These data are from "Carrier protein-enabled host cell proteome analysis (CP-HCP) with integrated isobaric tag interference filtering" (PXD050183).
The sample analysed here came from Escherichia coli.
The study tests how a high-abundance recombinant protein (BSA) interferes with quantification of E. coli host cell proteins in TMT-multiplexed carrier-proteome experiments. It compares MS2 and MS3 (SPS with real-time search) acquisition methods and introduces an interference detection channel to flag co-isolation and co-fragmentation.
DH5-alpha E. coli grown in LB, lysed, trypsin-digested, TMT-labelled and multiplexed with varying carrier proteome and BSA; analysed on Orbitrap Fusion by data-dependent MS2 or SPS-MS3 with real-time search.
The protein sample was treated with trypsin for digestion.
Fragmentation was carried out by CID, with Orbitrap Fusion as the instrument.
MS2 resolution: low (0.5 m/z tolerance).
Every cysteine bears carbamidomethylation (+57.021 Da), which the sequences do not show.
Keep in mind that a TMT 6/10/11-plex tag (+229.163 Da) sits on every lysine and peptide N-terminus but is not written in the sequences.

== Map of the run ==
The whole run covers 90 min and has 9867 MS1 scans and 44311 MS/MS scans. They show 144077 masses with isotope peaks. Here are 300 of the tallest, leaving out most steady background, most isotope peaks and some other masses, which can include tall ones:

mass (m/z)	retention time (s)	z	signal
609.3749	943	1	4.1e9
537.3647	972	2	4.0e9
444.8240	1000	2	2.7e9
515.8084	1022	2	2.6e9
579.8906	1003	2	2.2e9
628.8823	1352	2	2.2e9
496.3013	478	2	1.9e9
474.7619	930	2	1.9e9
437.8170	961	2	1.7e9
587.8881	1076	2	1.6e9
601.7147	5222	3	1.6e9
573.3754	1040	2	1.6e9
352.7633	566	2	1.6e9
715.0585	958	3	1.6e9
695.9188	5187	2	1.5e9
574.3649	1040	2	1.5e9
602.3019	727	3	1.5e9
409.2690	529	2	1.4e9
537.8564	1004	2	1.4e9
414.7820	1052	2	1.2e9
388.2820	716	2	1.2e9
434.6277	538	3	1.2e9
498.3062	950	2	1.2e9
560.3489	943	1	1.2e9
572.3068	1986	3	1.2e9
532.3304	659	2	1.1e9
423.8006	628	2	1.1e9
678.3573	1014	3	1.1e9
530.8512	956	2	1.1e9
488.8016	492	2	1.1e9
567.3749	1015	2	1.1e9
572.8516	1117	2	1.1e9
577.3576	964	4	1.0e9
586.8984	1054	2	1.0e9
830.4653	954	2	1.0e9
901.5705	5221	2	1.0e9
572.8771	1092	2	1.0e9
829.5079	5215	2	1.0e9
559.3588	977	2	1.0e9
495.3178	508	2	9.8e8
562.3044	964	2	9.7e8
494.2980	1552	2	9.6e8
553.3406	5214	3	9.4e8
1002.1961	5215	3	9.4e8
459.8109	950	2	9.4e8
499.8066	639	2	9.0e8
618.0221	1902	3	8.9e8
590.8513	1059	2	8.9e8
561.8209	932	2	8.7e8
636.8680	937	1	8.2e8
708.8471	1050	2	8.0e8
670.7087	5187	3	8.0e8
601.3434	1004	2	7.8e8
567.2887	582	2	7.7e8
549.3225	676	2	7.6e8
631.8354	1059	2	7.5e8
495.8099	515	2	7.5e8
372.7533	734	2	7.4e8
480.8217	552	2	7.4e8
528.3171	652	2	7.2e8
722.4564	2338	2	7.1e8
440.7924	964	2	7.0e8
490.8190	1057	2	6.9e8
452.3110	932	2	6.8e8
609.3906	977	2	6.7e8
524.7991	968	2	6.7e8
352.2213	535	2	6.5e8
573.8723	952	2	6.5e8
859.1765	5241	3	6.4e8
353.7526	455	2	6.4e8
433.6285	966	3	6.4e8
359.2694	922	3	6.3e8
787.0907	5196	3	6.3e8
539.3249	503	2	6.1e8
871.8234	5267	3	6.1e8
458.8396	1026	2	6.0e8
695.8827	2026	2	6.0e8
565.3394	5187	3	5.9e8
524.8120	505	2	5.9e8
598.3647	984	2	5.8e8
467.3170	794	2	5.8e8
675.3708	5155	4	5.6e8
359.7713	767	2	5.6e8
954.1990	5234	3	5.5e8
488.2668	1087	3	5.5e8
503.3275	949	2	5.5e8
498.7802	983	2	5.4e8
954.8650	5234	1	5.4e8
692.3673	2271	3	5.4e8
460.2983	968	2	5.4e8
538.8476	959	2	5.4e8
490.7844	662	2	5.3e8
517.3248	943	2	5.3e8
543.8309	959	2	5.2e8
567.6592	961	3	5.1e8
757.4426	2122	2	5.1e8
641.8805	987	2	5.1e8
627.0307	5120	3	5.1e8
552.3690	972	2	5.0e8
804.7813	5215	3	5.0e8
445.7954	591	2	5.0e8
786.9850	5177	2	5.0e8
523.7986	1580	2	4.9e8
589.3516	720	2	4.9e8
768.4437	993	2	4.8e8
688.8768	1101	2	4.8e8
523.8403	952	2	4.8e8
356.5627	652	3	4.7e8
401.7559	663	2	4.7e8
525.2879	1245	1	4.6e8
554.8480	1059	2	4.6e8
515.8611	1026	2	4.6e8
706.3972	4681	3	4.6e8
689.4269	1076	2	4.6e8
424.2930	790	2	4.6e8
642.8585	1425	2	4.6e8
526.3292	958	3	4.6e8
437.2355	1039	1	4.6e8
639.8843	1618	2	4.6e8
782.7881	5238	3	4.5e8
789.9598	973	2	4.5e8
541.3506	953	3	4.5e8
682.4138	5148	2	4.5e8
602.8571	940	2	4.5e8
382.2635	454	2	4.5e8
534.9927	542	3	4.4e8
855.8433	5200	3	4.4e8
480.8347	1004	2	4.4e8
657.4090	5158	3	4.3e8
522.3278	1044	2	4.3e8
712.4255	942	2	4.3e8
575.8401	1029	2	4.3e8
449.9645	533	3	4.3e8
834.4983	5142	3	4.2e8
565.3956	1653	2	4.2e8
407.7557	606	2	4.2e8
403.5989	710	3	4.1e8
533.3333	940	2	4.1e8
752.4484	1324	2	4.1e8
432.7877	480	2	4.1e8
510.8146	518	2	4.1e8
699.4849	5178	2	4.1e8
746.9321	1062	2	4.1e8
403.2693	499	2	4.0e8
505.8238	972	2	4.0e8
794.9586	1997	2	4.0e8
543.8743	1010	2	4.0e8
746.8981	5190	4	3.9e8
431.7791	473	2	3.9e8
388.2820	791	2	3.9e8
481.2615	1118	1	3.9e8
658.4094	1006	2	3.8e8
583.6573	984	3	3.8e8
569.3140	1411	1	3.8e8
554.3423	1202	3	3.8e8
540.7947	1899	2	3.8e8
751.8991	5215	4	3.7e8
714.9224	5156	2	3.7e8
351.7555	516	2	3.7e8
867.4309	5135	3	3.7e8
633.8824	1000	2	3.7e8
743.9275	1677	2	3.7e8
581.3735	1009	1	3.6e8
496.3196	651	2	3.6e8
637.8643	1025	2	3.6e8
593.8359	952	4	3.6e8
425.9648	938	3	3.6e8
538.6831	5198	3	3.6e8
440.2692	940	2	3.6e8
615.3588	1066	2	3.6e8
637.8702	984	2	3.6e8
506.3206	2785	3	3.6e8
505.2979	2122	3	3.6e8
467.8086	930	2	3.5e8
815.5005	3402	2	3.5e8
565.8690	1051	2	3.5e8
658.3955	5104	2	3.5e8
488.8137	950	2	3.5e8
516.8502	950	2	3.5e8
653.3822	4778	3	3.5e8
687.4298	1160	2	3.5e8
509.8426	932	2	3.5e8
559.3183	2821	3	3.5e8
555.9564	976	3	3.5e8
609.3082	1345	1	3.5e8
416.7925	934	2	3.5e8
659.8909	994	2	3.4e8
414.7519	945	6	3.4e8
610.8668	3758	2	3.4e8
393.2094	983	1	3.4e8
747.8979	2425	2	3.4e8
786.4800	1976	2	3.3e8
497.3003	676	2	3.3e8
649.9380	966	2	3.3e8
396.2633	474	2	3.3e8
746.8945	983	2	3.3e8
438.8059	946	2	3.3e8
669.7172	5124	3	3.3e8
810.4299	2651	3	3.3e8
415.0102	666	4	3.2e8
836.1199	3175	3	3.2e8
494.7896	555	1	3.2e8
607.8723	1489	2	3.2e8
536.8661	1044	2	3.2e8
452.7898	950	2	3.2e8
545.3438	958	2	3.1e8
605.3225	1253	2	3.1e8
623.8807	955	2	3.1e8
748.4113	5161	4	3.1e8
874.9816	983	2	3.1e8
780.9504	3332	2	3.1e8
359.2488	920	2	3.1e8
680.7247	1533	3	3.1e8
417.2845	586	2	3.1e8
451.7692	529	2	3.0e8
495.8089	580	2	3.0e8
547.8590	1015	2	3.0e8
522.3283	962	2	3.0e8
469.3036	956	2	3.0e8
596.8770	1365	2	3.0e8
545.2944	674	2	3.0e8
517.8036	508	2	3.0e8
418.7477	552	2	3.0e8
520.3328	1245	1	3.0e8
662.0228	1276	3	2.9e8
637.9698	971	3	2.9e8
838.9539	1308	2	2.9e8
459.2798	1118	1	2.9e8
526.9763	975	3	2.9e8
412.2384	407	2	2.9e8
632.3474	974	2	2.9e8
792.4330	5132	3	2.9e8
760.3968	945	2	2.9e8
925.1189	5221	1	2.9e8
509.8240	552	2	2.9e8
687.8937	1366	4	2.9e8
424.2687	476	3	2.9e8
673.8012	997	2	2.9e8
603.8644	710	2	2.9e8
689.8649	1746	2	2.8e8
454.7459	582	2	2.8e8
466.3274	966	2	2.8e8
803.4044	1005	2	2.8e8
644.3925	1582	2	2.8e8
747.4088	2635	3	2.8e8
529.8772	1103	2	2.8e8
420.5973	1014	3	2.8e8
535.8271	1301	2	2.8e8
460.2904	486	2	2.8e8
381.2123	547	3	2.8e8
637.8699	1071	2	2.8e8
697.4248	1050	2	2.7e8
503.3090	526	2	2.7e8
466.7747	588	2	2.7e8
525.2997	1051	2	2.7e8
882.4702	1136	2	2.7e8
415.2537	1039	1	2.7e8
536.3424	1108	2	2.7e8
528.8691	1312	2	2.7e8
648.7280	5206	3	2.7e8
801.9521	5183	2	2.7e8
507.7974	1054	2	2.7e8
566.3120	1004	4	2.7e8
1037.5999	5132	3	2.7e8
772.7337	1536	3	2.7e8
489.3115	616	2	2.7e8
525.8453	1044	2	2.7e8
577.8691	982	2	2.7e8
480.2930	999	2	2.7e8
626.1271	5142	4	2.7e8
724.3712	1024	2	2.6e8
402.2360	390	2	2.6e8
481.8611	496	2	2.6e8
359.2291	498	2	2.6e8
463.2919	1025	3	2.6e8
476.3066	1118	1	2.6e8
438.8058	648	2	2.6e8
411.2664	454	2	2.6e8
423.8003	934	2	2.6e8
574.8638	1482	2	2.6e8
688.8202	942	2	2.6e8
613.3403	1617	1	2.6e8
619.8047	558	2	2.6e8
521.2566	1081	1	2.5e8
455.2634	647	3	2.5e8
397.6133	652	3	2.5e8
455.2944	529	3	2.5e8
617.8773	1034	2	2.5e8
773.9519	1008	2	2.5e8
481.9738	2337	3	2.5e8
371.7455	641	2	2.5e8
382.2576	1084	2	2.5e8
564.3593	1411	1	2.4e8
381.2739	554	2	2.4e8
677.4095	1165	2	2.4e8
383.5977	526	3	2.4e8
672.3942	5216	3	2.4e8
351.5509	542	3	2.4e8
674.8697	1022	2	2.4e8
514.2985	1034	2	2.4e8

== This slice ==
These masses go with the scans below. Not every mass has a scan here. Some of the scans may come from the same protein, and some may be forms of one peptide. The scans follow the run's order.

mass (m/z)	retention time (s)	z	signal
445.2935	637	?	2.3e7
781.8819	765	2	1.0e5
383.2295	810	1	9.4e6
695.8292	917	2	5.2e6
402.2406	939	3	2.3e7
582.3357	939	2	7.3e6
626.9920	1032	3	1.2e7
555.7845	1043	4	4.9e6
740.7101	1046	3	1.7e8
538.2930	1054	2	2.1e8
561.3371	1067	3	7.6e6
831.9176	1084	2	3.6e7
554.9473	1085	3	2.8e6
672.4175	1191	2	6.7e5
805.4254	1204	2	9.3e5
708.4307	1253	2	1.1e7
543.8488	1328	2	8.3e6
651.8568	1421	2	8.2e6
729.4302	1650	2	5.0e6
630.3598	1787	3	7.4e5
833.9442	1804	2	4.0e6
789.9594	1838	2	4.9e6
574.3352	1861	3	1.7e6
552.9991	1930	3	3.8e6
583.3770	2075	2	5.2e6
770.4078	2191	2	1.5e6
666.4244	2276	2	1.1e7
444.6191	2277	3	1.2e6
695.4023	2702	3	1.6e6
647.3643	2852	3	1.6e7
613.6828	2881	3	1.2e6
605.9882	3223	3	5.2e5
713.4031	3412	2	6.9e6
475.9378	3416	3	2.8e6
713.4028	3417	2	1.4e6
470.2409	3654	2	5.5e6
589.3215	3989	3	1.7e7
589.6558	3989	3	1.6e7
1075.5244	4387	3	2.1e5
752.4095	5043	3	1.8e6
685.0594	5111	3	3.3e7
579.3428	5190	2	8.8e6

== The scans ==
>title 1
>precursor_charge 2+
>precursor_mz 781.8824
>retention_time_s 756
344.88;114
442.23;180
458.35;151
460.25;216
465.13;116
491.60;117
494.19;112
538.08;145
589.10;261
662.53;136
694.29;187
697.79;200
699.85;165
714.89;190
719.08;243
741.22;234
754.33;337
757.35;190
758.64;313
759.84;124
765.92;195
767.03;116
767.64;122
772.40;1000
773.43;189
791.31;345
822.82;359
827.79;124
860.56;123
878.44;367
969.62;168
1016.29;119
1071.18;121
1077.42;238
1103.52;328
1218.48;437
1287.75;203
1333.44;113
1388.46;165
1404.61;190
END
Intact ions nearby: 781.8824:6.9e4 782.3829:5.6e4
Putative peptide: DDESDSPQAITR (prob. 99%)
Source protein: Aerobic glycerol-3-phosphate dehydrogenase (glpD, P13035)
Labelled peaks:
m/z 772.40: y7
m/z 1103.52: y10
m/z 1218.48: y11
m/z 589.10: b3
m/z 791.31: b5
m/z 878.44: b6
m/z 1287.75: b10
m/z 1388.46: b11
m/z 442.23: b2-H2O or y4-H2O
m/z 460.25: b2 or y4
m/z 773.43: y7 M+1

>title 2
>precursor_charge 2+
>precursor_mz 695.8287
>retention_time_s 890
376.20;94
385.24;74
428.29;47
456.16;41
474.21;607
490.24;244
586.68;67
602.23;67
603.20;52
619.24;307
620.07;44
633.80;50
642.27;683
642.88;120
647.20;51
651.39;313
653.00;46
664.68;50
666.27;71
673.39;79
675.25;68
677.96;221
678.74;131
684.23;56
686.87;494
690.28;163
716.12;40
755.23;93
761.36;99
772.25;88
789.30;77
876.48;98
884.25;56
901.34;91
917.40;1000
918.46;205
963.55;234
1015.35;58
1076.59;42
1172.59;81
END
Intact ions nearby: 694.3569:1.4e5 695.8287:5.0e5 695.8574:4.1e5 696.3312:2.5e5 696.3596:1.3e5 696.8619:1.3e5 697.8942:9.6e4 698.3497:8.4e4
Putative peptide: ENAMNQPGTEA (prob. 85%) / another sequence or form (prob. 15%)
Source protein: Riboflavin synthase (ribC, P0AFU8)
Labelled peaks:
m/z 474.21: y5
m/z 602.23: y6
m/z 716.12: y7
m/z 675.25: b4
m/z 789.30: b5
m/z 917.40: b6
m/z 1172.59: b9
m/z 901.34: y9-NH3
m/z 1015.35: y10-NH3
m/z 772.25: b5-NH3
m/z 647.20: a4
m/z 761.36: a5
m/z 686.87: precursor-H2O²⁺

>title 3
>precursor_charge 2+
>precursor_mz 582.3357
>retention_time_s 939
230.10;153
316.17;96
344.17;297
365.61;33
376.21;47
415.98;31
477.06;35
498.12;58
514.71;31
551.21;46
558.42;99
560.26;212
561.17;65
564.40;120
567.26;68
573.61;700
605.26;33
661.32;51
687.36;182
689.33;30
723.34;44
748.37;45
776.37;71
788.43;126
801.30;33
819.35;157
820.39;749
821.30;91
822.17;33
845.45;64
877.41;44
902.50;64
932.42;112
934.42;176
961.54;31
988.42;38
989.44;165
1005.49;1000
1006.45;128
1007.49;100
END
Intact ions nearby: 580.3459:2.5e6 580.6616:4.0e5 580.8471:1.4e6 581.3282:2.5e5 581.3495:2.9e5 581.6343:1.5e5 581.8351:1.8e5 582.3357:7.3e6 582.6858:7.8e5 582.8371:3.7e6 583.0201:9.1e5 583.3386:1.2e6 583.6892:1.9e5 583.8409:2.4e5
Putative peptide: GTSVLTGGSR (prob. 99%)
Source protein: Glutamate 5-kinase (proB, P0A7B7)
Labelled peaks:
m/z 376.21: y4
m/z 477.06: y5
m/z 689.33: y7
m/z 776.37: y8
m/z 877.41: y9
m/z 687.36: b5
m/z 788.43: b6
m/z 845.45: b7
m/z 902.50: b8
m/z 989.44: b9
m/z 230.10: y5-H2O²⁺
m/z 961.54: a9
m/z 573.61: precursor-H2O²⁺

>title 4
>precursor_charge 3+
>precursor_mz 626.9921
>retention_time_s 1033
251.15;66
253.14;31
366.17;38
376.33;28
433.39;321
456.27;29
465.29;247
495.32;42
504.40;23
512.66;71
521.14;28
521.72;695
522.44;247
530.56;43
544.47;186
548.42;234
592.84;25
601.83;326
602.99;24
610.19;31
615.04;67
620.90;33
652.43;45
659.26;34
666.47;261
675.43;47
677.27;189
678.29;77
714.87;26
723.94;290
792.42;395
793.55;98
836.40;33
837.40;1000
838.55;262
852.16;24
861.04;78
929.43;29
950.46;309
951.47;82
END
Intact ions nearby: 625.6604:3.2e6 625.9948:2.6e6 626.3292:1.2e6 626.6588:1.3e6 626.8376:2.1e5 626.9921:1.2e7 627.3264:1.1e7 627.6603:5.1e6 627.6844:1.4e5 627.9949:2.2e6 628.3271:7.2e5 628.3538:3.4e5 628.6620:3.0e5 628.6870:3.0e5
Putative peptide: DYTLDIHDEN[Deamidated]GK (prob. 99%)
Source protein: Aerobic glycerol-3-phosphate dehydrogenase (glpD, P13035)
Labelled peaks:
m/z 376.33: y1
m/z 433.39: y2
m/z 548.42: y3
m/z 677.27: y4
m/z 792.42: y5
m/z 929.43: y6
m/z 465.29: y6²⁺
m/z 521.72: y7²⁺
m/z 837.40: b5
m/z 950.46: b6
m/z 544.47: b7²⁺
m/z 601.83: b8²⁺
m/z 666.47: b9²⁺
m/z 723.94: b10²⁺
m/z 659.26: y4-H2O
m/z 592.84: b8-H2O²⁺
m/z 714.87: b10-H2O²⁺
m/z 678.29: y4 M+1
m/z 793.55: y5 M+1
m/z 838.55: b5 M+1
m/z 951.47: b6 M+1

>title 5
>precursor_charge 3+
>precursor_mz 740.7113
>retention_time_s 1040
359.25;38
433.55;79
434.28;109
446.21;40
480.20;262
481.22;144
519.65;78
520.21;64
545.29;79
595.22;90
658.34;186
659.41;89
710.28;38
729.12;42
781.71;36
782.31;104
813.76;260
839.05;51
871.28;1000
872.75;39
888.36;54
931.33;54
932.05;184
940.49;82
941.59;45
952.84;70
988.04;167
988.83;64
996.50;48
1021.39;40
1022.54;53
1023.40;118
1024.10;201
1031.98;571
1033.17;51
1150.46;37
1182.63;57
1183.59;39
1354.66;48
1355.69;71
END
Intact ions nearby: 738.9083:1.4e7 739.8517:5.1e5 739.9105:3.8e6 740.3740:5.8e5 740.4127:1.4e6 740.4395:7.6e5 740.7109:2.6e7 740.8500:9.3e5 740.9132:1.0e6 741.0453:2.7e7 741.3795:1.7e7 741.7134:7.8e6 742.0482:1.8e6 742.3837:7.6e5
Putative peptide: ESVLPGGAIEGDRDDYAAR (prob. 99%)
Source protein: Aerobic glycerol-3-phosphate dehydrogenase (glpD, P13035)
Labelled peaks:
m/z 480.20: y4
m/z 595.22: y5
m/z 710.28: y6
m/z 519.65: y9²⁺
m/z 782.31: y15²⁺
m/z 888.36: y17²⁺
m/z 931.33: y18²⁺
m/z 359.25: b1
m/z 446.21: b2
m/z 545.29: b3
m/z 658.34: b4
m/z 940.49: b8
m/z 1182.63: b10
m/z 1354.66: b12
m/z 813.76: b14²⁺
m/z 871.28: b15²⁺
m/z 988.04: b17²⁺
m/z 1023.40: b18²⁺
m/z 1021.39: y9-NH3
m/z 1150.46: y10-NH3
m/z 659.41: b4 M+1
m/z 941.59: b8 M+1
m/z 1183.59: b10 M+1

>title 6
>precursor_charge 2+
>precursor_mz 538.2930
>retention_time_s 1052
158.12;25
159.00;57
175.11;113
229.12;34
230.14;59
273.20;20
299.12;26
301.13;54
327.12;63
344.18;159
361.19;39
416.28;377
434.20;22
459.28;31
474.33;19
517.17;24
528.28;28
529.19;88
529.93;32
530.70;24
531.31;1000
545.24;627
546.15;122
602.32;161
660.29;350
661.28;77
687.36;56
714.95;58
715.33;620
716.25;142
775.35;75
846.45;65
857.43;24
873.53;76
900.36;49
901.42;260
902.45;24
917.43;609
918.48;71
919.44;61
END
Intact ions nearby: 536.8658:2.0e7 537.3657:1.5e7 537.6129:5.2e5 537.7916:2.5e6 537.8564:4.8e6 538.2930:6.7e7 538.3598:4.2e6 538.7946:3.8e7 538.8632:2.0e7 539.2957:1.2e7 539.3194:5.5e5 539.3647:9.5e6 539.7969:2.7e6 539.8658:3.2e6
Putative peptide: ADDALWR (prob. 99%)
Source protein: Aerobic glycerol-3-phosphate dehydrogenase (glpD, P13035)
Labelled peaks:
m/z 175.11: y1
m/z 361.19: y2
m/z 474.33: y3
m/z 545.24: y4
m/z 660.29: y5
m/z 775.35: y6
m/z 301.13: b1
m/z 416.28: b2
m/z 531.31: b3
m/z 602.32: b4
m/z 715.33: b5
m/z 901.42: b6
m/z 158.12: y1-NH3
m/z 344.18: y2-NH3
m/z 528.28: y4-NH3
m/z 687.36: a5
m/z 873.53: a6
m/z 529.19: precursor-H2O²⁺
m/z 159.00: imm. W
m/z 546.15: y4 M+1
m/z 661.28: y5 M+1
m/z 716.25: b5 M+1
m/z 902.45: b6 M+1

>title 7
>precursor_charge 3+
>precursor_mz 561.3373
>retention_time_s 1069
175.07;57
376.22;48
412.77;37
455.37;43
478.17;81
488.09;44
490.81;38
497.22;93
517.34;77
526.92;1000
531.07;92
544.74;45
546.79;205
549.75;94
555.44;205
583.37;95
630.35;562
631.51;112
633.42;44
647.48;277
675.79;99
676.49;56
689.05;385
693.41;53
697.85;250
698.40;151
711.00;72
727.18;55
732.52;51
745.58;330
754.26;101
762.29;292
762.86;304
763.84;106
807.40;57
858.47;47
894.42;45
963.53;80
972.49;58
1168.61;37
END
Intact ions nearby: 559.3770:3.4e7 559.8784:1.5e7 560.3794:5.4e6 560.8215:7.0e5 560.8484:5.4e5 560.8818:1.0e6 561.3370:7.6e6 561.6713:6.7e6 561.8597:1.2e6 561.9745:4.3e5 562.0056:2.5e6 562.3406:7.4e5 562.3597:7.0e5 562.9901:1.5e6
Putative peptide: QRPVNLDLQTIR (prob. 99%)
Source protein: Succinate dehydrogenase cytochrome b556 subunit (sdhC, P69055)
Labelled peaks:
m/z 175.07: y1
m/z 517.34: y4
m/z 630.35: y5
m/z 858.47: y7
m/z 972.49: y8
m/z 1168.61: y10
m/z 412.77: b5²⁺
m/z 526.92: b7²⁺
m/z 647.48: b9²⁺
m/z 697.85: b10²⁺
m/z 754.26: b11²⁺
m/z 497.22: b2-NH3
m/z 693.41: b4-NH3
m/z 807.40: b5-NH3
m/z 689.05: b10-H2O²⁺
m/z 478.17: y8-H2O²⁺ or y8-NH3²⁺
m/z 583.37: b8²⁺ or a3
m/z 745.58: y6 or b11-H2O²⁺
m/z 555.44: precursor-H2O³⁺
m/z 631.51: y5 M+1

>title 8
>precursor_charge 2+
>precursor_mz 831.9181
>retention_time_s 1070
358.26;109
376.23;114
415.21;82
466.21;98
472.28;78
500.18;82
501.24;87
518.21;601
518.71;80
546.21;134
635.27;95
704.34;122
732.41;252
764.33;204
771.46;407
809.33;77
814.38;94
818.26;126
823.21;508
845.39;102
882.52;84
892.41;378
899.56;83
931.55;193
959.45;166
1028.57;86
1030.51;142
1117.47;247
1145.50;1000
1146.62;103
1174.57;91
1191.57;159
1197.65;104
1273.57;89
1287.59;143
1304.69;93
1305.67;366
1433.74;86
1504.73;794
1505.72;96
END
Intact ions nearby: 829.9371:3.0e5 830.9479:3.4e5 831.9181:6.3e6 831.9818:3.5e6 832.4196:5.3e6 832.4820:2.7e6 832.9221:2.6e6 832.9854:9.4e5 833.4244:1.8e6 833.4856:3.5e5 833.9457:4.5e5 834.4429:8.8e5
Putative peptide: QGMWLNADQQSR (prob. 99%)
Source protein: Aerobic glycerol-3-phosphate dehydrogenase (glpD, P13035)
Labelled peaks:
m/z 818.26: y7
m/z 931.55: y8
m/z 466.21: y8²⁺
m/z 1117.47: y9
m/z 1305.67: y11
m/z 358.26: b1
m/z 415.21: b2
m/z 546.21: b3
m/z 732.41: b4
m/z 845.39: b5
m/z 959.45: b6
m/z 1030.51: b7
m/z 1145.50: b8
m/z 1273.57: b9
m/z 500.18: y4-H2O
m/z 501.24: y4-NH3
m/z 1287.59: y11-H2O
m/z 518.21: y4 or a3
m/z 704.34: y6 or a4
m/z 823.21: precursor-H2O²⁺
m/z 1146.62: b8 M+1

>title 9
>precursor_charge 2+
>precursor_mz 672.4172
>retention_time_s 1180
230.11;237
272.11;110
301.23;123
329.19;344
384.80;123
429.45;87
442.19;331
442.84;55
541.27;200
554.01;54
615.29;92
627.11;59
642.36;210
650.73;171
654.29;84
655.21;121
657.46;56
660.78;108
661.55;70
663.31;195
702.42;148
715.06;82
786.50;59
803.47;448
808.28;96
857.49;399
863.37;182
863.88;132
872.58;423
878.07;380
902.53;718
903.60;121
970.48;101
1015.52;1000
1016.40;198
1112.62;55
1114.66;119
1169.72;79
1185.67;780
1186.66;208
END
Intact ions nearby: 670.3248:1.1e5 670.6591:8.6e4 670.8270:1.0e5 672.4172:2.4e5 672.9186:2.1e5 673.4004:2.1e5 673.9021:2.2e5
Putative peptide: VIVTSGAIAAGR (prob. 99%)
Source protein: Glutamate 5-kinase (proB, P0A7B7)
Labelled peaks:
m/z 615.29: y7
m/z 702.42: y8
m/z 803.47: y9
m/z 902.53: y10
m/z 1015.52: y11
m/z 329.19: b1
m/z 442.19: b2
m/z 541.27: b3
m/z 642.36: b4
m/z 786.50: b6
m/z 857.49: b7
m/z 970.48: b8
m/z 1112.62: b10
m/z 1169.72: b11
m/z 442.84: y10-H2O²⁺
m/z 301.23: a1
m/z 663.31: precursor-H2O²⁺
m/z 903.60: y10 M+1
m/z 1016.40: y11 M+1

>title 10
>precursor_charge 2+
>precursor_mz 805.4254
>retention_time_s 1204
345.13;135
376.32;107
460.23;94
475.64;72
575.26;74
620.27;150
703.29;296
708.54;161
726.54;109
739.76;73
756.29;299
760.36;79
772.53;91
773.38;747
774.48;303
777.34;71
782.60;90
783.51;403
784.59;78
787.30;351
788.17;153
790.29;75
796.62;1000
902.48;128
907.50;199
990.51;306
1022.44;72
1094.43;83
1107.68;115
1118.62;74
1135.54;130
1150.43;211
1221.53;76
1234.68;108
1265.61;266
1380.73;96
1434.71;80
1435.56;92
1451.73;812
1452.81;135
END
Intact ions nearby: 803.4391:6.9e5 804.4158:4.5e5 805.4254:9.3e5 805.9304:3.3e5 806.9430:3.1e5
Putative peptide: DFQGTESLNTLR (prob. 99%)
Source protein: Cell division protein FtsX (ftsX, P0AC30)
Labelled peaks:
m/z 703.29: y6
m/z 990.51: y9
m/z 1118.62: y10
m/z 1265.61: y11
m/z 345.13: b1
m/z 620.27: b3
m/z 907.50: b6
m/z 1221.53: b9
m/z 1435.56: b11
m/z 760.36: b5-H2O
m/z 796.62: precursor-H2O²⁺

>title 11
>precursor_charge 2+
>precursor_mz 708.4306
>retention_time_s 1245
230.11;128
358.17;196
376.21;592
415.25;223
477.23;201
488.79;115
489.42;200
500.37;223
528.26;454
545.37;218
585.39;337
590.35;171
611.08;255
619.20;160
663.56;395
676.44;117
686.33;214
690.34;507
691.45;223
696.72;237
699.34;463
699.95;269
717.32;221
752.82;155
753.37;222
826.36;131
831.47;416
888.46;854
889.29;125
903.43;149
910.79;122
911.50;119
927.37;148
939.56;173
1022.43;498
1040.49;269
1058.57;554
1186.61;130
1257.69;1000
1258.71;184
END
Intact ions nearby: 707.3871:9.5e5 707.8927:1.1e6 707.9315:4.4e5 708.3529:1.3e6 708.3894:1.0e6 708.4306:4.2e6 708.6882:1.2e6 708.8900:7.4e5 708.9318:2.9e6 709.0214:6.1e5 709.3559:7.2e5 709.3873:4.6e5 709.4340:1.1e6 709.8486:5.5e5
Putative peptide: QGIGPAWTK (prob. 99%)
Source protein: Aerobic glycerol-3-phosphate dehydrogenase (glpD, P13035)
Labelled peaks:
m/z 376.21: y1
m/z 477.23: y2
m/z 831.47: y5
m/z 888.46: y6
m/z 1058.57: y8
m/z 358.17: b1
m/z 415.25: b2
m/z 528.26: b3
m/z 585.39: b4
m/z 753.37: b6
m/z 939.56: b7
m/z 1040.49: b8
m/z 717.32: y4-NH3
m/z 1022.43: b8-H2O
m/z 500.37: a3
m/z 911.50: a7
m/z 699.34: precursor-H2O²⁺
m/z 889.29: y6 M+1

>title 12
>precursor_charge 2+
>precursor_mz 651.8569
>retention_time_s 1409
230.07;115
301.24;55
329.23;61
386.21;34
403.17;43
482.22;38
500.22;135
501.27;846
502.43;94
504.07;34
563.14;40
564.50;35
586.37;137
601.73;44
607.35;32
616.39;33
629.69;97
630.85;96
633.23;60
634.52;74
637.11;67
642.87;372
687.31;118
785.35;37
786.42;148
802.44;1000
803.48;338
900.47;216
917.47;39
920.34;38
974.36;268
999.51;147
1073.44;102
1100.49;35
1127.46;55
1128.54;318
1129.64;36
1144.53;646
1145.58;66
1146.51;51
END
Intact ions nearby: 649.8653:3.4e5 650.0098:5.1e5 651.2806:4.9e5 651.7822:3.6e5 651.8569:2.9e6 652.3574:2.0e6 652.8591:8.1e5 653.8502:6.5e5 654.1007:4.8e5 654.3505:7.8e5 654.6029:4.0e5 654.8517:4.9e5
Putative peptide: VGDWVNVER (prob. 99%)
Source protein: Riboflavin synthase (ribC, P0AFU8)
Labelled peaks:
m/z 403.17: y3
m/z 616.39: y5
m/z 802.44: y6
m/z 917.47: y7
m/z 974.36: y8
m/z 329.23: b1
m/z 501.27: b3
m/z 687.31: b4
m/z 786.42: b5
m/z 900.47: b6
m/z 999.51: b7
m/z 1128.54: b8
m/z 500.22: y4-NH3
m/z 785.35: y6-NH3
m/z 301.24: a1
m/z 1100.49: a8
m/z 642.87: precursor-H2O²⁺
m/z 502.43: b3 M+1
m/z 803.48: y6 M+1
m/z 1129.64: b8 M+1

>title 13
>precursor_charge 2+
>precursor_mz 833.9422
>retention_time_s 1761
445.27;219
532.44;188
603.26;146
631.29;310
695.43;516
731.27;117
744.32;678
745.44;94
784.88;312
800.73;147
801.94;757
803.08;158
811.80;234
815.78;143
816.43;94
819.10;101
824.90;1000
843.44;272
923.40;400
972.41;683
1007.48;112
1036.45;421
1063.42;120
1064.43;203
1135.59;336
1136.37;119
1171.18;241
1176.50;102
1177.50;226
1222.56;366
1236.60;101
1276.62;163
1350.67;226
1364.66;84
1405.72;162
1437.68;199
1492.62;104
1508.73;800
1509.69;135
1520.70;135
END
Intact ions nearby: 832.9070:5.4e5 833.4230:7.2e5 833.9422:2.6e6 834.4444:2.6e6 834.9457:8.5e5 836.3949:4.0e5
Putative peptide: SQWLVEYTQQR (prob. 99%)
Source protein: Aerobic glycerol-3-phosphate dehydrogenase (glpD, P13035)
Labelled peaks:
m/z 695.43: y5
m/z 923.40: y7
m/z 1036.45: y8
m/z 1222.56: y9
m/z 1350.67: y10
m/z 445.27: b2
m/z 631.29: b3
m/z 744.32: b4
m/z 843.44: b5
m/z 972.41: b6
m/z 1135.59: b7
m/z 1236.60: b8
m/z 1364.66: b9
m/z 1492.62: b10
m/z 603.26: a3
m/z 824.90: precursor-H2O²⁺
m/z 745.44: b4 M+1

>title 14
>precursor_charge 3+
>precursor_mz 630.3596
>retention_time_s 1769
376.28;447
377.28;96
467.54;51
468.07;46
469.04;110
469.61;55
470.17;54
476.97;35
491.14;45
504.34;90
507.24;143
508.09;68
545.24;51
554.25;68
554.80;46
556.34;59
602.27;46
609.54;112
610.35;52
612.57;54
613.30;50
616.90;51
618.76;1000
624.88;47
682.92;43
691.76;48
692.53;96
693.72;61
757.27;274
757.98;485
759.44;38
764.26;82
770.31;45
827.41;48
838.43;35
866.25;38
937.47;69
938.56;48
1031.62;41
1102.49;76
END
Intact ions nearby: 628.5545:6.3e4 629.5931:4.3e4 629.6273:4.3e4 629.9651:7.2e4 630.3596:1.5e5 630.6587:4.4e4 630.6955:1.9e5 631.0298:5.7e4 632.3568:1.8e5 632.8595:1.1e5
Putative peptide: LNVPANVSTEQMK (prob. 99%)
Source protein: Thiol:disulfide interchange protein DsbG (dsbG, P58320)
Labelled peaks:
m/z 376.28: y1
m/z 507.24: y2
m/z 764.26: y4
m/z 618.76: y9²⁺
m/z 556.34: b3
m/z 838.43: b6
m/z 937.47: b7
m/z 469.04: b7²⁺
m/z 757.27: b12²⁺
m/z 554.25: b9-H2O²⁺
m/z 682.92: b11-H2O²⁺
m/z 377.28: y1 M+1
m/z 938.56: b7 M+1

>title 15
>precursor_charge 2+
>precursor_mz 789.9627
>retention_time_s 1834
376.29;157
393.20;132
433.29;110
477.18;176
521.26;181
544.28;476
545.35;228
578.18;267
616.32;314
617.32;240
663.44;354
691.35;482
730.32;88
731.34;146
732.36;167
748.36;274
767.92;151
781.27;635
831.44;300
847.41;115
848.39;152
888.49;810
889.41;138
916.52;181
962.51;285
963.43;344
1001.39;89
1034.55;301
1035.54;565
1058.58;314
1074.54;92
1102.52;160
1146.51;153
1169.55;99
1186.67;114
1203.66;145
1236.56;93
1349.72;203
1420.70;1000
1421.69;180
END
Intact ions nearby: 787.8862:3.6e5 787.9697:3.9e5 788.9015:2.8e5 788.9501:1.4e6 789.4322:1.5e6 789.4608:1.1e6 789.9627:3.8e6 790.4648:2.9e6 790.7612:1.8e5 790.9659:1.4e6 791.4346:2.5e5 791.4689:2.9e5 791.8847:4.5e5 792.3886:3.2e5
Against scan 11, this peptide measures about 163.06 Da heavier. Shared peaks include that scan's y1, y2, y5, y6 and y8. Moved by the same mass: that scan's b1 to 521.26 (b2 here), b2 to 578.18 (b3 here), b3 to 691.35 (b4 here), b4 to 748.36 (b5 here), b6 to 916.52 (b7 here).
Putative peptide: YQGIGPAWTK (prob. 99%)
Source protein: Aerobic glycerol-3-phosphate dehydrogenase (glpD, P13035)
Labelled peaks:
m/z 376.29: y1
m/z 477.18: y2
m/z 663.44: y3
m/z 831.44: y5
m/z 888.49: y6
m/z 1058.58: y8
m/z 1186.67: y9
m/z 393.20: b1
m/z 521.26: b2
m/z 578.18: b3
m/z 691.35: b4
m/z 748.36: b5
m/z 916.52: b7
m/z 1102.52: b8
m/z 1203.66: b9
m/z 1169.55: y9-NH3
m/z 730.32: b5-H2O
m/z 731.34: b5-NH3
m/z 1074.54: a8
m/z 781.27: precursor-H2O²⁺
m/z 889.41: y6 M+1

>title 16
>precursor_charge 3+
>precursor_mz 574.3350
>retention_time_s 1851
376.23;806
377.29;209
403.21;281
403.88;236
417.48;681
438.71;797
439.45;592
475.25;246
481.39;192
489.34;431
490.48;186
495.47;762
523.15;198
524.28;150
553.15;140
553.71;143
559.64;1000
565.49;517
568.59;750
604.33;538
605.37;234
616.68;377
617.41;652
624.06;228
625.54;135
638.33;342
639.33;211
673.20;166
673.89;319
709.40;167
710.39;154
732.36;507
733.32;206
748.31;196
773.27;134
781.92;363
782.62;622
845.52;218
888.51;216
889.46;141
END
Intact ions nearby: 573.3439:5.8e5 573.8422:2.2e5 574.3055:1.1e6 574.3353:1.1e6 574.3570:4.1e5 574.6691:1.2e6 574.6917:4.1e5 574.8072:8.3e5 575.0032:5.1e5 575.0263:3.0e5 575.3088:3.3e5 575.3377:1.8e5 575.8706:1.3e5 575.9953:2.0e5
Putative peptide: YAFHGALQDLK (prob. 99%)
Source protein: Cell division protein FtsX (ftsX, P0AC30)
Labelled peaks:
m/z 376.23: y1
m/z 489.34: y2
m/z 604.33: y3
m/z 732.36: y4
m/z 845.52: y5
m/z 748.31: b4
m/z 403.21: b5²⁺
m/z 438.71: b6²⁺
m/z 495.47: b7²⁺
m/z 559.64: b8²⁺
m/z 616.68: b9²⁺
m/z 673.20: b10²⁺
m/z 568.59: precursor-H2O³⁺
m/z 377.29: y1 M+1
m/z 490.48: y2 M+1
m/z 605.37: y3 M+1
m/z 733.32: y4 M+1

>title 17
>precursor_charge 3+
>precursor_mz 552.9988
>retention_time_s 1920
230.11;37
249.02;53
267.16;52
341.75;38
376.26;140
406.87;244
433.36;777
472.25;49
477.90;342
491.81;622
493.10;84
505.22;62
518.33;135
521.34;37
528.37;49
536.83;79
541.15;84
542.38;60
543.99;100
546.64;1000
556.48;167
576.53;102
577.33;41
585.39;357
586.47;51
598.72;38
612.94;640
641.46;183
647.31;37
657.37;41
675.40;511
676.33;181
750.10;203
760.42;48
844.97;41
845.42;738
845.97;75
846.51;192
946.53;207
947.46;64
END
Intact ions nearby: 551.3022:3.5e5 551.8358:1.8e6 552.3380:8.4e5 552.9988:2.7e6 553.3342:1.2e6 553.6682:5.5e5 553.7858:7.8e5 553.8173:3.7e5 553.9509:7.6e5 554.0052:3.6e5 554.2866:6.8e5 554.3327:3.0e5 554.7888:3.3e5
Putative peptide: no peptide assigned

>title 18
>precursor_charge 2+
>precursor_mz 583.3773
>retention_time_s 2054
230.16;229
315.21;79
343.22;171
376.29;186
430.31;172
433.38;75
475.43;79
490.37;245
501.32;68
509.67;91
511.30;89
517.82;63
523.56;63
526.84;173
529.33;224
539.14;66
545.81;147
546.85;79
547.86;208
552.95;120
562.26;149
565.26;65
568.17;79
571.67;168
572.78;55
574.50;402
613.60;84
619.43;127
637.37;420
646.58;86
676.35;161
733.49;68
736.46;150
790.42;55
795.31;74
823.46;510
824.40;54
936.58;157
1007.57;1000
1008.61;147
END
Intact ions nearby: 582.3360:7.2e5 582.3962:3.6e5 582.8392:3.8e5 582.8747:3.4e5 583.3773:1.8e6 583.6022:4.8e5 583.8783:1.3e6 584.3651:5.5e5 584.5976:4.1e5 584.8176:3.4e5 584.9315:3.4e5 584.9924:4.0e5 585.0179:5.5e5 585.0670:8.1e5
Putative peptide: LSVFGGK (prob. 99%)
Source protein: Aerobic glycerol-3-phosphate dehydrogenase (glpD, P13035)
Labelled peaks:
m/z 376.29: y1
m/z 433.38: y2
m/z 490.37: y3
m/z 637.37: y4
m/z 736.46: y5
m/z 823.46: y6
m/z 343.22: b1
m/z 430.31: b2
m/z 529.33: b3
m/z 676.35: b4
m/z 733.49: b5
m/z 790.42: b6
m/z 511.30: b3-H2O
m/z 315.21: a1
m/z 501.32: a3
m/z 574.50: precursor-H2O²⁺
m/z 824.40: y6 M+1

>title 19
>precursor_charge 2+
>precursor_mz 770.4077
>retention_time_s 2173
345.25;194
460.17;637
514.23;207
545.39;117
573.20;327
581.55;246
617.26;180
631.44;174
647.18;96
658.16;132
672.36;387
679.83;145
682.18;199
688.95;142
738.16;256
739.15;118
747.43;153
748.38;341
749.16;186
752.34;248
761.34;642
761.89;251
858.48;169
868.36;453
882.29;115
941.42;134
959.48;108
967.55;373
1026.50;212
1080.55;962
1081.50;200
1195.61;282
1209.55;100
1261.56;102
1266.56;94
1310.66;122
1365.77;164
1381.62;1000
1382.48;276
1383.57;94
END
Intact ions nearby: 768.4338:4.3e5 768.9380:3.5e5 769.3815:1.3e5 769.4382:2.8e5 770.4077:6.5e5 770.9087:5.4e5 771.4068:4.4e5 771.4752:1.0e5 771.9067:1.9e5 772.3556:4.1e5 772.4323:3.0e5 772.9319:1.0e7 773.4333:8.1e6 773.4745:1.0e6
Putative peptide: DDIVWTYSGVR (prob. 99%)
Source protein: Aerobic glycerol-3-phosphate dehydrogenase (glpD, P13035)
Labelled peaks:
m/z 581.55: y5
m/z 682.18: y6
m/z 868.36: y7
m/z 967.55: y8
m/z 1080.55: y9
m/z 1195.61: y10
m/z 345.25: b1
m/z 460.17: b2
m/z 573.20: b3
m/z 672.36: b4
m/z 858.48: b5
m/z 959.48: b6
m/z 1209.55: b8
m/z 1266.56: b9
m/z 1365.77: b10
m/z 941.42: b6-H2O
m/z 545.39: a3
m/z 761.34: precursor-H2O²⁺
m/z 1081.50: y9 M+1

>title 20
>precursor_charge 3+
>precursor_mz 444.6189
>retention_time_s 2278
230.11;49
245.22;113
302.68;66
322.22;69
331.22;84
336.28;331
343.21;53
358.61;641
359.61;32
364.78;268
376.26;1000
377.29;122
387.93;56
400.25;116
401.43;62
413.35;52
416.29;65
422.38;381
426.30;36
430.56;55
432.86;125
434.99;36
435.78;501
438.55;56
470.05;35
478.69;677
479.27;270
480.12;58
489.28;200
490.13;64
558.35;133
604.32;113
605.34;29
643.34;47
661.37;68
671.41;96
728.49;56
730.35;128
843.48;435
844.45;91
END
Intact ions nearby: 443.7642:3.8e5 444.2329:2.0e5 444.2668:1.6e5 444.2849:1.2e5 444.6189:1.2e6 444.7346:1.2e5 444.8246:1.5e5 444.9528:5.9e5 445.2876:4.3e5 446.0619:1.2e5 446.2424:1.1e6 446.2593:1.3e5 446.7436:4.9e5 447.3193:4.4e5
Putative peptide: ITNLGDLK (prob. 99%)
Source protein: Riboflavin synthase (ribC, P0AFU8)
Labelled peaks:
m/z 376.26: y1
m/z 489.28: y2
m/z 245.22: y2²⁺
m/z 604.32: y3
m/z 302.68: y3²⁺
m/z 661.37: y4
m/z 331.22: y4²⁺
m/z 387.93: y5²⁺
m/z 343.21: b1
m/z 558.35: b3
m/z 671.41: b4
m/z 336.28: b4²⁺
m/z 728.49: b5
m/z 364.78: b5²⁺
m/z 843.48: b6
m/z 422.38: b6²⁺
m/z 478.69: b7²⁺
m/z 322.22: y4-H2O²⁺
m/z 435.78: y6-H2O²⁺
m/z 426.30: b2-H2O
m/z 413.35: b6-H2O²⁺
m/z 416.29: a2
m/z 377.29: y1 M+1
m/z 490.13: y2 M+1
m/z 605.34: y3 M+1
m/z 844.45: b6 M+1

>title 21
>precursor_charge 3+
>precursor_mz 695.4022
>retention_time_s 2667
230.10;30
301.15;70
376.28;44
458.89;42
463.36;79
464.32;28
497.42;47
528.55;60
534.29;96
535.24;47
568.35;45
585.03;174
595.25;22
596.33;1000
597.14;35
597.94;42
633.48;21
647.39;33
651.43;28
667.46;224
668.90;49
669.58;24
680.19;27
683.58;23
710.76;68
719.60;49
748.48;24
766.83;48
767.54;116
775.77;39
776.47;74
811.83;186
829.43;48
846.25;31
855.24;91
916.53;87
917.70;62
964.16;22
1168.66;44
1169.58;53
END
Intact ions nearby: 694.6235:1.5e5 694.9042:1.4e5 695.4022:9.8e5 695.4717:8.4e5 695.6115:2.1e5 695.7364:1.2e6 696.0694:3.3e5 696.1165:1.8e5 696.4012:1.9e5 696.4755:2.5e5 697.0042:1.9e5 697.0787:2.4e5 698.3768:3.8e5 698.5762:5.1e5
Putative peptide: EHLGYPELPATIASK (prob. 99%)
Source protein: Glutamate 5-kinase (proB, P0A7B7)
Labelled peaks:
m/z 376.28: y1
m/z 463.36: y2
m/z 534.29: y3
m/z 647.39: y4
m/z 748.48: y5
m/z 916.53: y7
m/z 458.89: y7²⁺
m/z 829.43: b5
m/z 1168.66: b8
m/z 585.03: b8²⁺
m/z 633.48: b9²⁺
m/z 668.90: b10²⁺
m/z 719.60: b11²⁺
m/z 811.83: b13²⁺
m/z 855.24: b14²⁺
m/z 464.32: y2 M+1
m/z 917.70: y7 M+1

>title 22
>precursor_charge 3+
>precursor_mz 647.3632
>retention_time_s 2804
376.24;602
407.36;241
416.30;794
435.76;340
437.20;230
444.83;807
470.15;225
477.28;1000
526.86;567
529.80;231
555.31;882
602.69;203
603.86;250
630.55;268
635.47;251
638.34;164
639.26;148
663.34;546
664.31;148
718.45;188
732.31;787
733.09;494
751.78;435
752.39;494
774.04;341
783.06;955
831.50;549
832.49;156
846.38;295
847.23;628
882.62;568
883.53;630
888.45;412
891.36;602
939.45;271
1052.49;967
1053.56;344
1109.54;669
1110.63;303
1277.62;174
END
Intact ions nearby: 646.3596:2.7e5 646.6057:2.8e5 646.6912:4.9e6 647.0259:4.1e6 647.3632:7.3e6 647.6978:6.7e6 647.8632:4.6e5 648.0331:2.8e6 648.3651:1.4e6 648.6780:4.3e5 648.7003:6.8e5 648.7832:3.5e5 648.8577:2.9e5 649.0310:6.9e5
Relative to scan 15, this peptide measures about 361.16 Da heavier. Recurring here: that scan's y1, y2, y3, y5 and y6. Moved by the same mass: that scan's b3 to 939.45 (b6 here), b4 to 1052.49 (b7 here), b5 to 1109.54 (b8 here), b7 to 1277.62 (b10 here).
Putative peptide: TPYYQGIGPAWTK (prob. 99%)
Source protein: Aerobic glycerol-3-phosphate dehydrogenase (glpD, P13035)
Labelled peaks:
m/z 376.24: y1
m/z 477.28: y2
m/z 663.34: y3
m/z 831.50: y5
m/z 416.30: y5²⁺
m/z 888.45: y6
m/z 444.83: y6²⁺
m/z 529.80: y8²⁺
m/z 939.45: b6
m/z 470.15: b6²⁺
m/z 1052.49: b7
m/z 526.86: b7²⁺
m/z 1109.54: b8
m/z 555.31: b8²⁺
m/z 603.86: b9²⁺
m/z 1277.62: b10
m/z 732.31: b11²⁺
m/z 783.06: b12²⁺
m/z 630.55: b10-H2O²⁺
m/z 774.04: b12-H2O²⁺
m/z 664.31: y3 M+1
m/z 832.49: y5 M+1
m/z 1053.56: b7 M+1
m/z 1110.63: b8 M+1

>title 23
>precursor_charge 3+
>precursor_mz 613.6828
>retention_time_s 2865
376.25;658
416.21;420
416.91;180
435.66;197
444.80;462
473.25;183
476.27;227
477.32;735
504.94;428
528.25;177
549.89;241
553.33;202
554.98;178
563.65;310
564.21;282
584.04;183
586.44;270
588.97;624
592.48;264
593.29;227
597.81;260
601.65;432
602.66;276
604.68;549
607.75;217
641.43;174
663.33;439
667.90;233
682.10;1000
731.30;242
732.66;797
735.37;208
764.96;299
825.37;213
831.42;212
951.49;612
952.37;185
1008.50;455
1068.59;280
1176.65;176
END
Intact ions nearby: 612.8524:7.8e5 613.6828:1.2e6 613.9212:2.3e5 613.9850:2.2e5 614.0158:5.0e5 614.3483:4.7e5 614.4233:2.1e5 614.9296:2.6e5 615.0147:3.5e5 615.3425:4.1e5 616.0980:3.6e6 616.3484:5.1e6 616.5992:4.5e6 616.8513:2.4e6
Relative to scan 22, this peptide measures about 101.04 Da lighter. Shared peaks include that scan's y1, y2, y3, y5, y5²⁺ and y6²⁺. Shifted by that mass, divided by the ion's charge: scan 22's b7 to 951.49 (b6 here), b7²⁺ to 476.27 (b6²⁺ here), b8 to 1008.50 (b7 here), b8²⁺ to 504.94 (b7²⁺ here), b9²⁺ to 553.33 (b8²⁺ here).
Putative peptide: PYYQGIGPAWTK (prob. 90%)
Source protein: Aerobic glycerol-3-phosphate dehydrogenase (glpD, P13035)
Labelled peaks:
m/z 376.25: y1
m/z 477.32: y2
m/z 663.33: y3
m/z 831.42: y5
m/z 416.21: y5²⁺
m/z 444.80: y6²⁺
m/z 951.49: b6
m/z 476.27: b6²⁺
m/z 1008.50: b7
m/z 504.94: b7²⁺
m/z 553.33: b8²⁺
m/z 1176.65: b9
m/z 588.97: b9²⁺
m/z 682.10: b10²⁺
m/z 732.66: b11²⁺
m/z 607.75: precursor-H2O³⁺
m/z 952.37: b6 M+1

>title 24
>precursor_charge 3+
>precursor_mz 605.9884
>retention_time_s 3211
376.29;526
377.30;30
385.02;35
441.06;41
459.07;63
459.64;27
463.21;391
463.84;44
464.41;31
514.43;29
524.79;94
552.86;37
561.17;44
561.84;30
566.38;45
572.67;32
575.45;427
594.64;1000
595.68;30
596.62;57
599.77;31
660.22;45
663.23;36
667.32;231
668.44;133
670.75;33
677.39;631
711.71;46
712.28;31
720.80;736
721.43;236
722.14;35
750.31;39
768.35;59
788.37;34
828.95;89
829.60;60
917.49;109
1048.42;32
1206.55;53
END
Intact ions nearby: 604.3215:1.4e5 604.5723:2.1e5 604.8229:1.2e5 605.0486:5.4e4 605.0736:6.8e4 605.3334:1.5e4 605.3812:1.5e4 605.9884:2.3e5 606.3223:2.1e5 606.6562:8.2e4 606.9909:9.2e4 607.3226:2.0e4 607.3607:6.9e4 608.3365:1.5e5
Putative peptide: EMGLQEMTGFSK (prob. 99%)
Source protein: Uncharacterized protein YibL (yibL, P0ADL0)
Labelled peaks:
m/z 376.29: y1
m/z 463.21: y2
m/z 667.32: y4
m/z 768.35: y5
m/z 660.22: b4
m/z 788.37: b5
m/z 917.49: b6
m/z 459.07: b6²⁺
m/z 1048.42: b7
m/z 524.79: b7²⁺
m/z 575.45: b8²⁺
m/z 1206.55: b9
m/z 677.39: b10²⁺
m/z 720.80: b11²⁺
m/z 750.31: y5-H2O
m/z 566.38: b8-H2O²⁺
m/z 594.64: b9-H2O²⁺
m/z 377.30: y1 M+1
m/z 668.44: y4 M+1

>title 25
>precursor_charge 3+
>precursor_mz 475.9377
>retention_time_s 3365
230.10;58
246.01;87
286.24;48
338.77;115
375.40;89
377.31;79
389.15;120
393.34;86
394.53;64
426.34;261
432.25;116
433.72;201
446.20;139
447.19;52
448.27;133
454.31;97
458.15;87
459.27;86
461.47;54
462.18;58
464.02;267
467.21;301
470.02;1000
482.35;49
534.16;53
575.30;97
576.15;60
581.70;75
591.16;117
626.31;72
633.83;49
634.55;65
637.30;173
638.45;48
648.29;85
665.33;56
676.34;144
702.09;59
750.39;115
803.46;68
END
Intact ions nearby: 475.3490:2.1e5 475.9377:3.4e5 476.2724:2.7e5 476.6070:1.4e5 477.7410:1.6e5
Putative peptide: YPFLTESLAR (prob. 99%)
Source protein: Aerobic glycerol-3-phosphate dehydrogenase (glpD, P13035)
Labelled peaks:
m/z 246.01: y2
m/z 446.20: y4
m/z 575.30: y5
m/z 676.34: y6
m/z 338.77: y6²⁺
m/z 393.34: b1
m/z 637.30: b3
m/z 750.39: b4
m/z 426.34: b5²⁺
m/z 534.16: b7²⁺
m/z 591.16: b8²⁺
m/z 626.31: b9²⁺
m/z 462.18: a2
m/z 470.02: precursor-H2O³⁺
m/z 447.19: y4 M+1
m/z 638.45: b3 M+1

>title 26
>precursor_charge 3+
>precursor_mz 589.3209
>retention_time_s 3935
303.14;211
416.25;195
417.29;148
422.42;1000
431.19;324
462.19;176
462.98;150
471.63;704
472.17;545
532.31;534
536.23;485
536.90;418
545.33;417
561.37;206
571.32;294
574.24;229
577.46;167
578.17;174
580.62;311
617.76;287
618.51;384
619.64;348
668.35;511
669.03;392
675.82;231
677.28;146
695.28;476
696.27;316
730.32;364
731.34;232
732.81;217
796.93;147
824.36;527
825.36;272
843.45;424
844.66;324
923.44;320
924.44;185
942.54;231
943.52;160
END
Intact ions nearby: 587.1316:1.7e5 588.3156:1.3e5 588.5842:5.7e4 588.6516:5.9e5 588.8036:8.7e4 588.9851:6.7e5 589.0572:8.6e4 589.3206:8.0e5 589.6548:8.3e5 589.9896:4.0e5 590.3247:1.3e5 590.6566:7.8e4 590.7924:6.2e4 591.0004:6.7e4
Relative to scan 13, this peptide measures about 99.07 Da heavier. The peaks in common include scan 13's y5 and y7. Moved by the same mass: that scan's b3 to 730.32 (b4 here), b4 to 843.45 (b5 here), b5 to 942.54 (b6 here).
Putative peptide: VSQWLVEYTQQR (prob. 99%)
Source protein: Aerobic glycerol-3-phosphate dehydrogenase (glpD, P13035)
Labelled peaks:
m/z 303.14: y2
m/z 431.19: y3
m/z 532.31: y4
m/z 695.28: y5
m/z 824.36: y6
m/z 923.44: y7
m/z 462.19: y7²⁺
m/z 675.82: y10²⁺
m/z 416.25: b2
m/z 730.32: b4
m/z 843.45: b5
m/z 942.54: b6
m/z 471.63: b6²⁺
m/z 536.23: b7²⁺
m/z 617.76: b8²⁺
m/z 668.35: b9²⁺
m/z 732.81: b10²⁺
m/z 677.28: y5-H2O
m/z 825.36: y6 M+1
m/z 924.44: y7 M+1
m/z 943.52: b6 M+1

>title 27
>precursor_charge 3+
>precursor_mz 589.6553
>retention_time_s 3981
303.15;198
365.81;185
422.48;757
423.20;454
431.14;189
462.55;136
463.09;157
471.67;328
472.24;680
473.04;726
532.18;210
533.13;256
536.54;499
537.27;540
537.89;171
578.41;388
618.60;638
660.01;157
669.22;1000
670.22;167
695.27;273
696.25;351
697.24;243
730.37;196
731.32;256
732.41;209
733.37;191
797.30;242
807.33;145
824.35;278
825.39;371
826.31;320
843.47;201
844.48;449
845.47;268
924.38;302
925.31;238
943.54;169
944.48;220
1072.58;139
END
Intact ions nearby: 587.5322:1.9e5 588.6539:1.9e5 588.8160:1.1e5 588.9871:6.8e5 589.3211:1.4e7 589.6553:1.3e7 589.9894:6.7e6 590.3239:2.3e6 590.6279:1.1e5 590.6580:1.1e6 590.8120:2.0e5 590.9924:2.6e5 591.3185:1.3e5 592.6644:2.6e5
Against scan 26, this peptide measures about 1.00 Da heavier. Recurring here: that scan's y2, y3, y4, y5, y6 and y7²⁺.
Putative peptide: VSQ[Deamidated]WLVEYTQQR (prob. 65%) / VSQWLVEYTQQR with an M+1 precursor (prob. 10%) / another sequence or form (prob. 25%)
Source protein: Aerobic glycerol-3-phosphate dehydrogenase (glpD, P13035), if the peptide is right
Labelled peaks, taking the likeliest candidate:
m/z 303.15: y2
m/z 431.14: y3
m/z 532.18: y4
m/z 695.27: y5
m/z 824.35: y6
m/z 462.55: y7²⁺
m/z 731.32: b4
m/z 844.48: b5
m/z 943.54: b6
m/z 472.24: b6²⁺
m/z 1072.58: b7
m/z 537.27: b7²⁺
m/z 618.60: b8²⁺
m/z 669.22: b9²⁺
m/z 797.30: b11²⁺
m/z 807.33: y6-NH3
m/z 660.01: b9-H2O²⁺
m/z 845.47: b5 M+1

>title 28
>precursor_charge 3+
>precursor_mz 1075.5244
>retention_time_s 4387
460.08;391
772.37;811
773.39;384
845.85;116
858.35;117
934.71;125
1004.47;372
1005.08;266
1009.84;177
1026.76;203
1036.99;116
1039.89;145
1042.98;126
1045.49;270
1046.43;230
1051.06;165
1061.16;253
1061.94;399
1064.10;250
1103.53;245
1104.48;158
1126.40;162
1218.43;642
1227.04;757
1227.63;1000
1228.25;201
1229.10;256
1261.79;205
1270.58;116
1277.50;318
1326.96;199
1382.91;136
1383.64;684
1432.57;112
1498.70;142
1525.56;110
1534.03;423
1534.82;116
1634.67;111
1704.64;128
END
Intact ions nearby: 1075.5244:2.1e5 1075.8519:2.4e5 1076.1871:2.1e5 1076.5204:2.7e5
Against scan 1, the neutral mass is about 1661.80 Da heavier. Recurring here: scan 1's y7, y10 and y11.
Putative peptide: DDIVWTYSGVRPLCDDESDSPQAITR (prob. 90%)
Source protein: Aerobic glycerol-3-phosphate dehydrogenase (glpD, P13035)
Labelled peaks:
m/z 772.37: y7
m/z 1103.53: y10
m/z 1218.43: y11
m/z 1277.50: y22²⁺
m/z 1326.96: y23²⁺
m/z 858.35: b5
m/z 1004.47: b15²⁺
m/z 1061.94: b16²⁺
m/z 1126.40: b17²⁺
m/z 1227.04: b19²⁺
m/z 1270.58: b20²⁺
m/z 1525.56: b25²⁺
m/z 1042.98: y19-H2O²⁺
m/z 460.08: y4 or b2
m/z 1382.91: y24²⁺ or b22²⁺
m/z 773.39: y7 M+1

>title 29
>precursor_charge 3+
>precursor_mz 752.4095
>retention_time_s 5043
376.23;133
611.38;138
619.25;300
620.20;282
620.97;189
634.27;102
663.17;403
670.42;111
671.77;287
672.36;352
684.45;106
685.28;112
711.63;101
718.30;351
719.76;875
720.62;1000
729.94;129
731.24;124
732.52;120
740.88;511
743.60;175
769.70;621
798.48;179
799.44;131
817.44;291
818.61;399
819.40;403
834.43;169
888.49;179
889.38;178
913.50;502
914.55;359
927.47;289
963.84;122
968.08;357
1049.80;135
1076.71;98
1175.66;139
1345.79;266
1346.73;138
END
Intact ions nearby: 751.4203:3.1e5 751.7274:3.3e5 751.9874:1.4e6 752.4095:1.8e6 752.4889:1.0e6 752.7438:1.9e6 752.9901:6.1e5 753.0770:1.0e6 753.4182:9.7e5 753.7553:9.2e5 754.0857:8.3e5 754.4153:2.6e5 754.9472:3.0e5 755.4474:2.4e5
Putative peptide: VNIEIDPQTQAVVDTVER (prob. 90%)
Source protein: Riboflavin synthase (ribC, P0AFU8)
Labelled peaks:
m/z 619.25: y5
m/z 718.30: y6
m/z 817.44: y7
m/z 888.49: y8
m/z 671.77: y12²⁺
m/z 963.84: y17²⁺
m/z 685.28: b4
m/z 798.48: b5
m/z 913.50: b6
m/z 684.45: b10²⁺
m/z 719.76: b11²⁺
m/z 769.70: b12²⁺
m/z 819.40: b13²⁺
m/z 927.47: b15²⁺
m/z 611.38: b9-H2O²⁺
m/z 914.55: b6 M+1

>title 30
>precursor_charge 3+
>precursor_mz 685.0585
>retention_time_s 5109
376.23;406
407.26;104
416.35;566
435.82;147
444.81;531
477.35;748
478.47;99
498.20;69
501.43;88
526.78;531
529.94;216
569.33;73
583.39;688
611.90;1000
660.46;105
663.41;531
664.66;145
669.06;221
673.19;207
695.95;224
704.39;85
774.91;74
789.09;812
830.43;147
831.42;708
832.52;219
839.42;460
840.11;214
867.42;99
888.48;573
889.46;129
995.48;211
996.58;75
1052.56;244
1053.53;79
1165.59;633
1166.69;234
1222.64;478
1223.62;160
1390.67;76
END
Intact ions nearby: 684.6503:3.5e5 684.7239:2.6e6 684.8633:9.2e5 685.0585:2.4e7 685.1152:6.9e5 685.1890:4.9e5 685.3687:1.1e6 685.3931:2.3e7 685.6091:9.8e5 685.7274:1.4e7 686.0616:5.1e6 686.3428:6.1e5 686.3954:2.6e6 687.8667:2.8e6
Compared with scan 22, this peptide measures about 113.09 Da heavier. Recurring here: scan 22's y1, y2, y3, y5, y6, y6²⁺ and y8²⁺. Moved by the same mass, divided by the ion's charge: scan 22's b6 to 1052.56 (b7 here), b6²⁺ to 526.78 (b7²⁺ here), b7 to 1165.59 (b8 here), b7²⁺ to 583.39 (b8²⁺ here), b8 to 1222.64 (b9 here).
Putative peptide: LTPYYQGIGPAWTK (prob. 99%)
Source protein: Aerobic glycerol-3-phosphate dehydrogenase (glpD, P13035)
Labelled peaks:
m/z 376.23: y1
m/z 477.35: y2
m/z 663.41: y3
m/z 831.42: y5
m/z 888.48: y6
m/z 444.81: y6²⁺
m/z 501.43: y7²⁺
m/z 529.94: y8²⁺
m/z 704.39: b4
m/z 867.42: b5
m/z 995.48: b6
m/z 498.20: b6²⁺
m/z 1052.56: b7
m/z 526.78: b7²⁺
m/z 1165.59: b8
m/z 583.39: b8²⁺
m/z 1222.64: b9
m/z 611.90: b9²⁺
m/z 660.46: b10²⁺
m/z 1390.67: b11
m/z 695.95: b11²⁺
m/z 789.09: b12²⁺
m/z 839.42: b13²⁺
m/z 830.43: b13-H2O²⁺
m/z 416.35: a2 or y5²⁺
m/z 478.47: y2 M+1
m/z 832.52: y5 M+1
m/z 889.46: y6 M+1
m/z 996.58: b6 M+1
m/z 1053.53: b7 M+1
m/z 1166.69: b8 M+1
m/z 1223.62: b9 M+1

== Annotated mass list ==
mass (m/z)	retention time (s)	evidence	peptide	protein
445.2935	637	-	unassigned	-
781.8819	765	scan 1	DDESDSPQAITR	glpD
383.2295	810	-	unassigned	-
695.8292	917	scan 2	ENAMNQPGTEA	ribC
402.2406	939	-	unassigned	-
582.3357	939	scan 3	GTSVLTGGSR	proB
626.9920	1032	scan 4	DYTLDIHDEN[Deamidated]GK	glpD
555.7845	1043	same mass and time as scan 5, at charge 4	ESVLPGGAIEGDRDDYAAR	glpD
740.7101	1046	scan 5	ESVLPGGAIEGDRDDYAAR	glpD
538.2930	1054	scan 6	ADDALWR	glpD
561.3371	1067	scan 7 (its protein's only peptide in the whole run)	QRPVNLDLQTIR	sdhC (rests on one peptide)
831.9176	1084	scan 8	QGMWLNADQQSR	glpD
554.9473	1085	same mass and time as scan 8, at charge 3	QGMWLNADQQSR	glpD
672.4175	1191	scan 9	VIVTSGAIAAGR	proB
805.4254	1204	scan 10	DFQGTESLNTLR	ftsX
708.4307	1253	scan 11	QGIGPAWTK	glpD
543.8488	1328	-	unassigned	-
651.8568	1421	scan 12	VGDWVNVER	ribC
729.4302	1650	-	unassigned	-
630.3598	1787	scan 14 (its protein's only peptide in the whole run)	LNVPANVSTEQMK	dsbG (rests on one peptide)
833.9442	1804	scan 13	SQWLVEYTQQR	glpD
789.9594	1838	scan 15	YQGIGPAWTK	glpD
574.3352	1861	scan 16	YAFHGALQDLK	ftsX
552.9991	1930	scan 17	unassigned	-
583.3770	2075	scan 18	LSVFGGK	glpD
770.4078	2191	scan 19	DDIVWTYSGVR	glpD
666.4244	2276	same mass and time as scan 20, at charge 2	ITNLGDLK	ribC
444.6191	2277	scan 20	ITNLGDLK	ribC
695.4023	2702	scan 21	EHLGYPELPATIASK	proB
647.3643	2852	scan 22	TPYYQGIGPAWTK	glpD
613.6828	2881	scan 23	PYYQGIGPAWTK	glpD
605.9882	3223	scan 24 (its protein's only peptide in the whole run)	EMGLQEMTGFSK	yibL (rests on one peptide)
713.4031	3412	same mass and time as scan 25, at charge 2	YPFLTESLAR	glpD
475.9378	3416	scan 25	YPFLTESLAR	glpD
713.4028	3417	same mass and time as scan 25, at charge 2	YPFLTESLAR	glpD
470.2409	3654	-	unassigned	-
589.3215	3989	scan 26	VSQWLVEYTQQR	glpD
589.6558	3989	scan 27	VSQ[Deamidated]WLVEYTQQR (uncertain)	glpD, if the peptide is right
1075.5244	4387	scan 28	DDIVWTYSGVRPLCDDESDSPQAITR	glpD
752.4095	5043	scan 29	VNIEIDPQTQAVVDTVER	ribC
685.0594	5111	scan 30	LTPYYQGIGPAWTK	glpD
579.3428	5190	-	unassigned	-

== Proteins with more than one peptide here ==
- Scans 1, 4, 5, 6, 8, 11, 13, 15, 18, 19, 22, 23, 25, 26, 28 and 30: 16 peptides of Aerobic glycerol-3-phosphate dehydrogenase (glpD, P13035). These scans cover residues 307-344, 348-354, 369-401, 406-415, 463-469 and 473-496 of its 501 residues. Scan 27 may belong here too.
- Scans 2, 12, 20 and 29: 4 peptides of Riboflavin synthase (ribC, P0AFU8). These scans cover residues 70-86, 180-197 and 203-213 of its 213 residues.
- Scans 3, 9 and 21: 3 peptides of Glutamate 5-kinase (proB, P0A7B7). These scans cover residues 12-21 and 46-72 of its 367 residues.
- Scans 10 and 16: 2 peptides of Cell division protein FtsX (ftsX, P0AC30). These scans cover residues 58-68 and 181-192 of its 352 residues.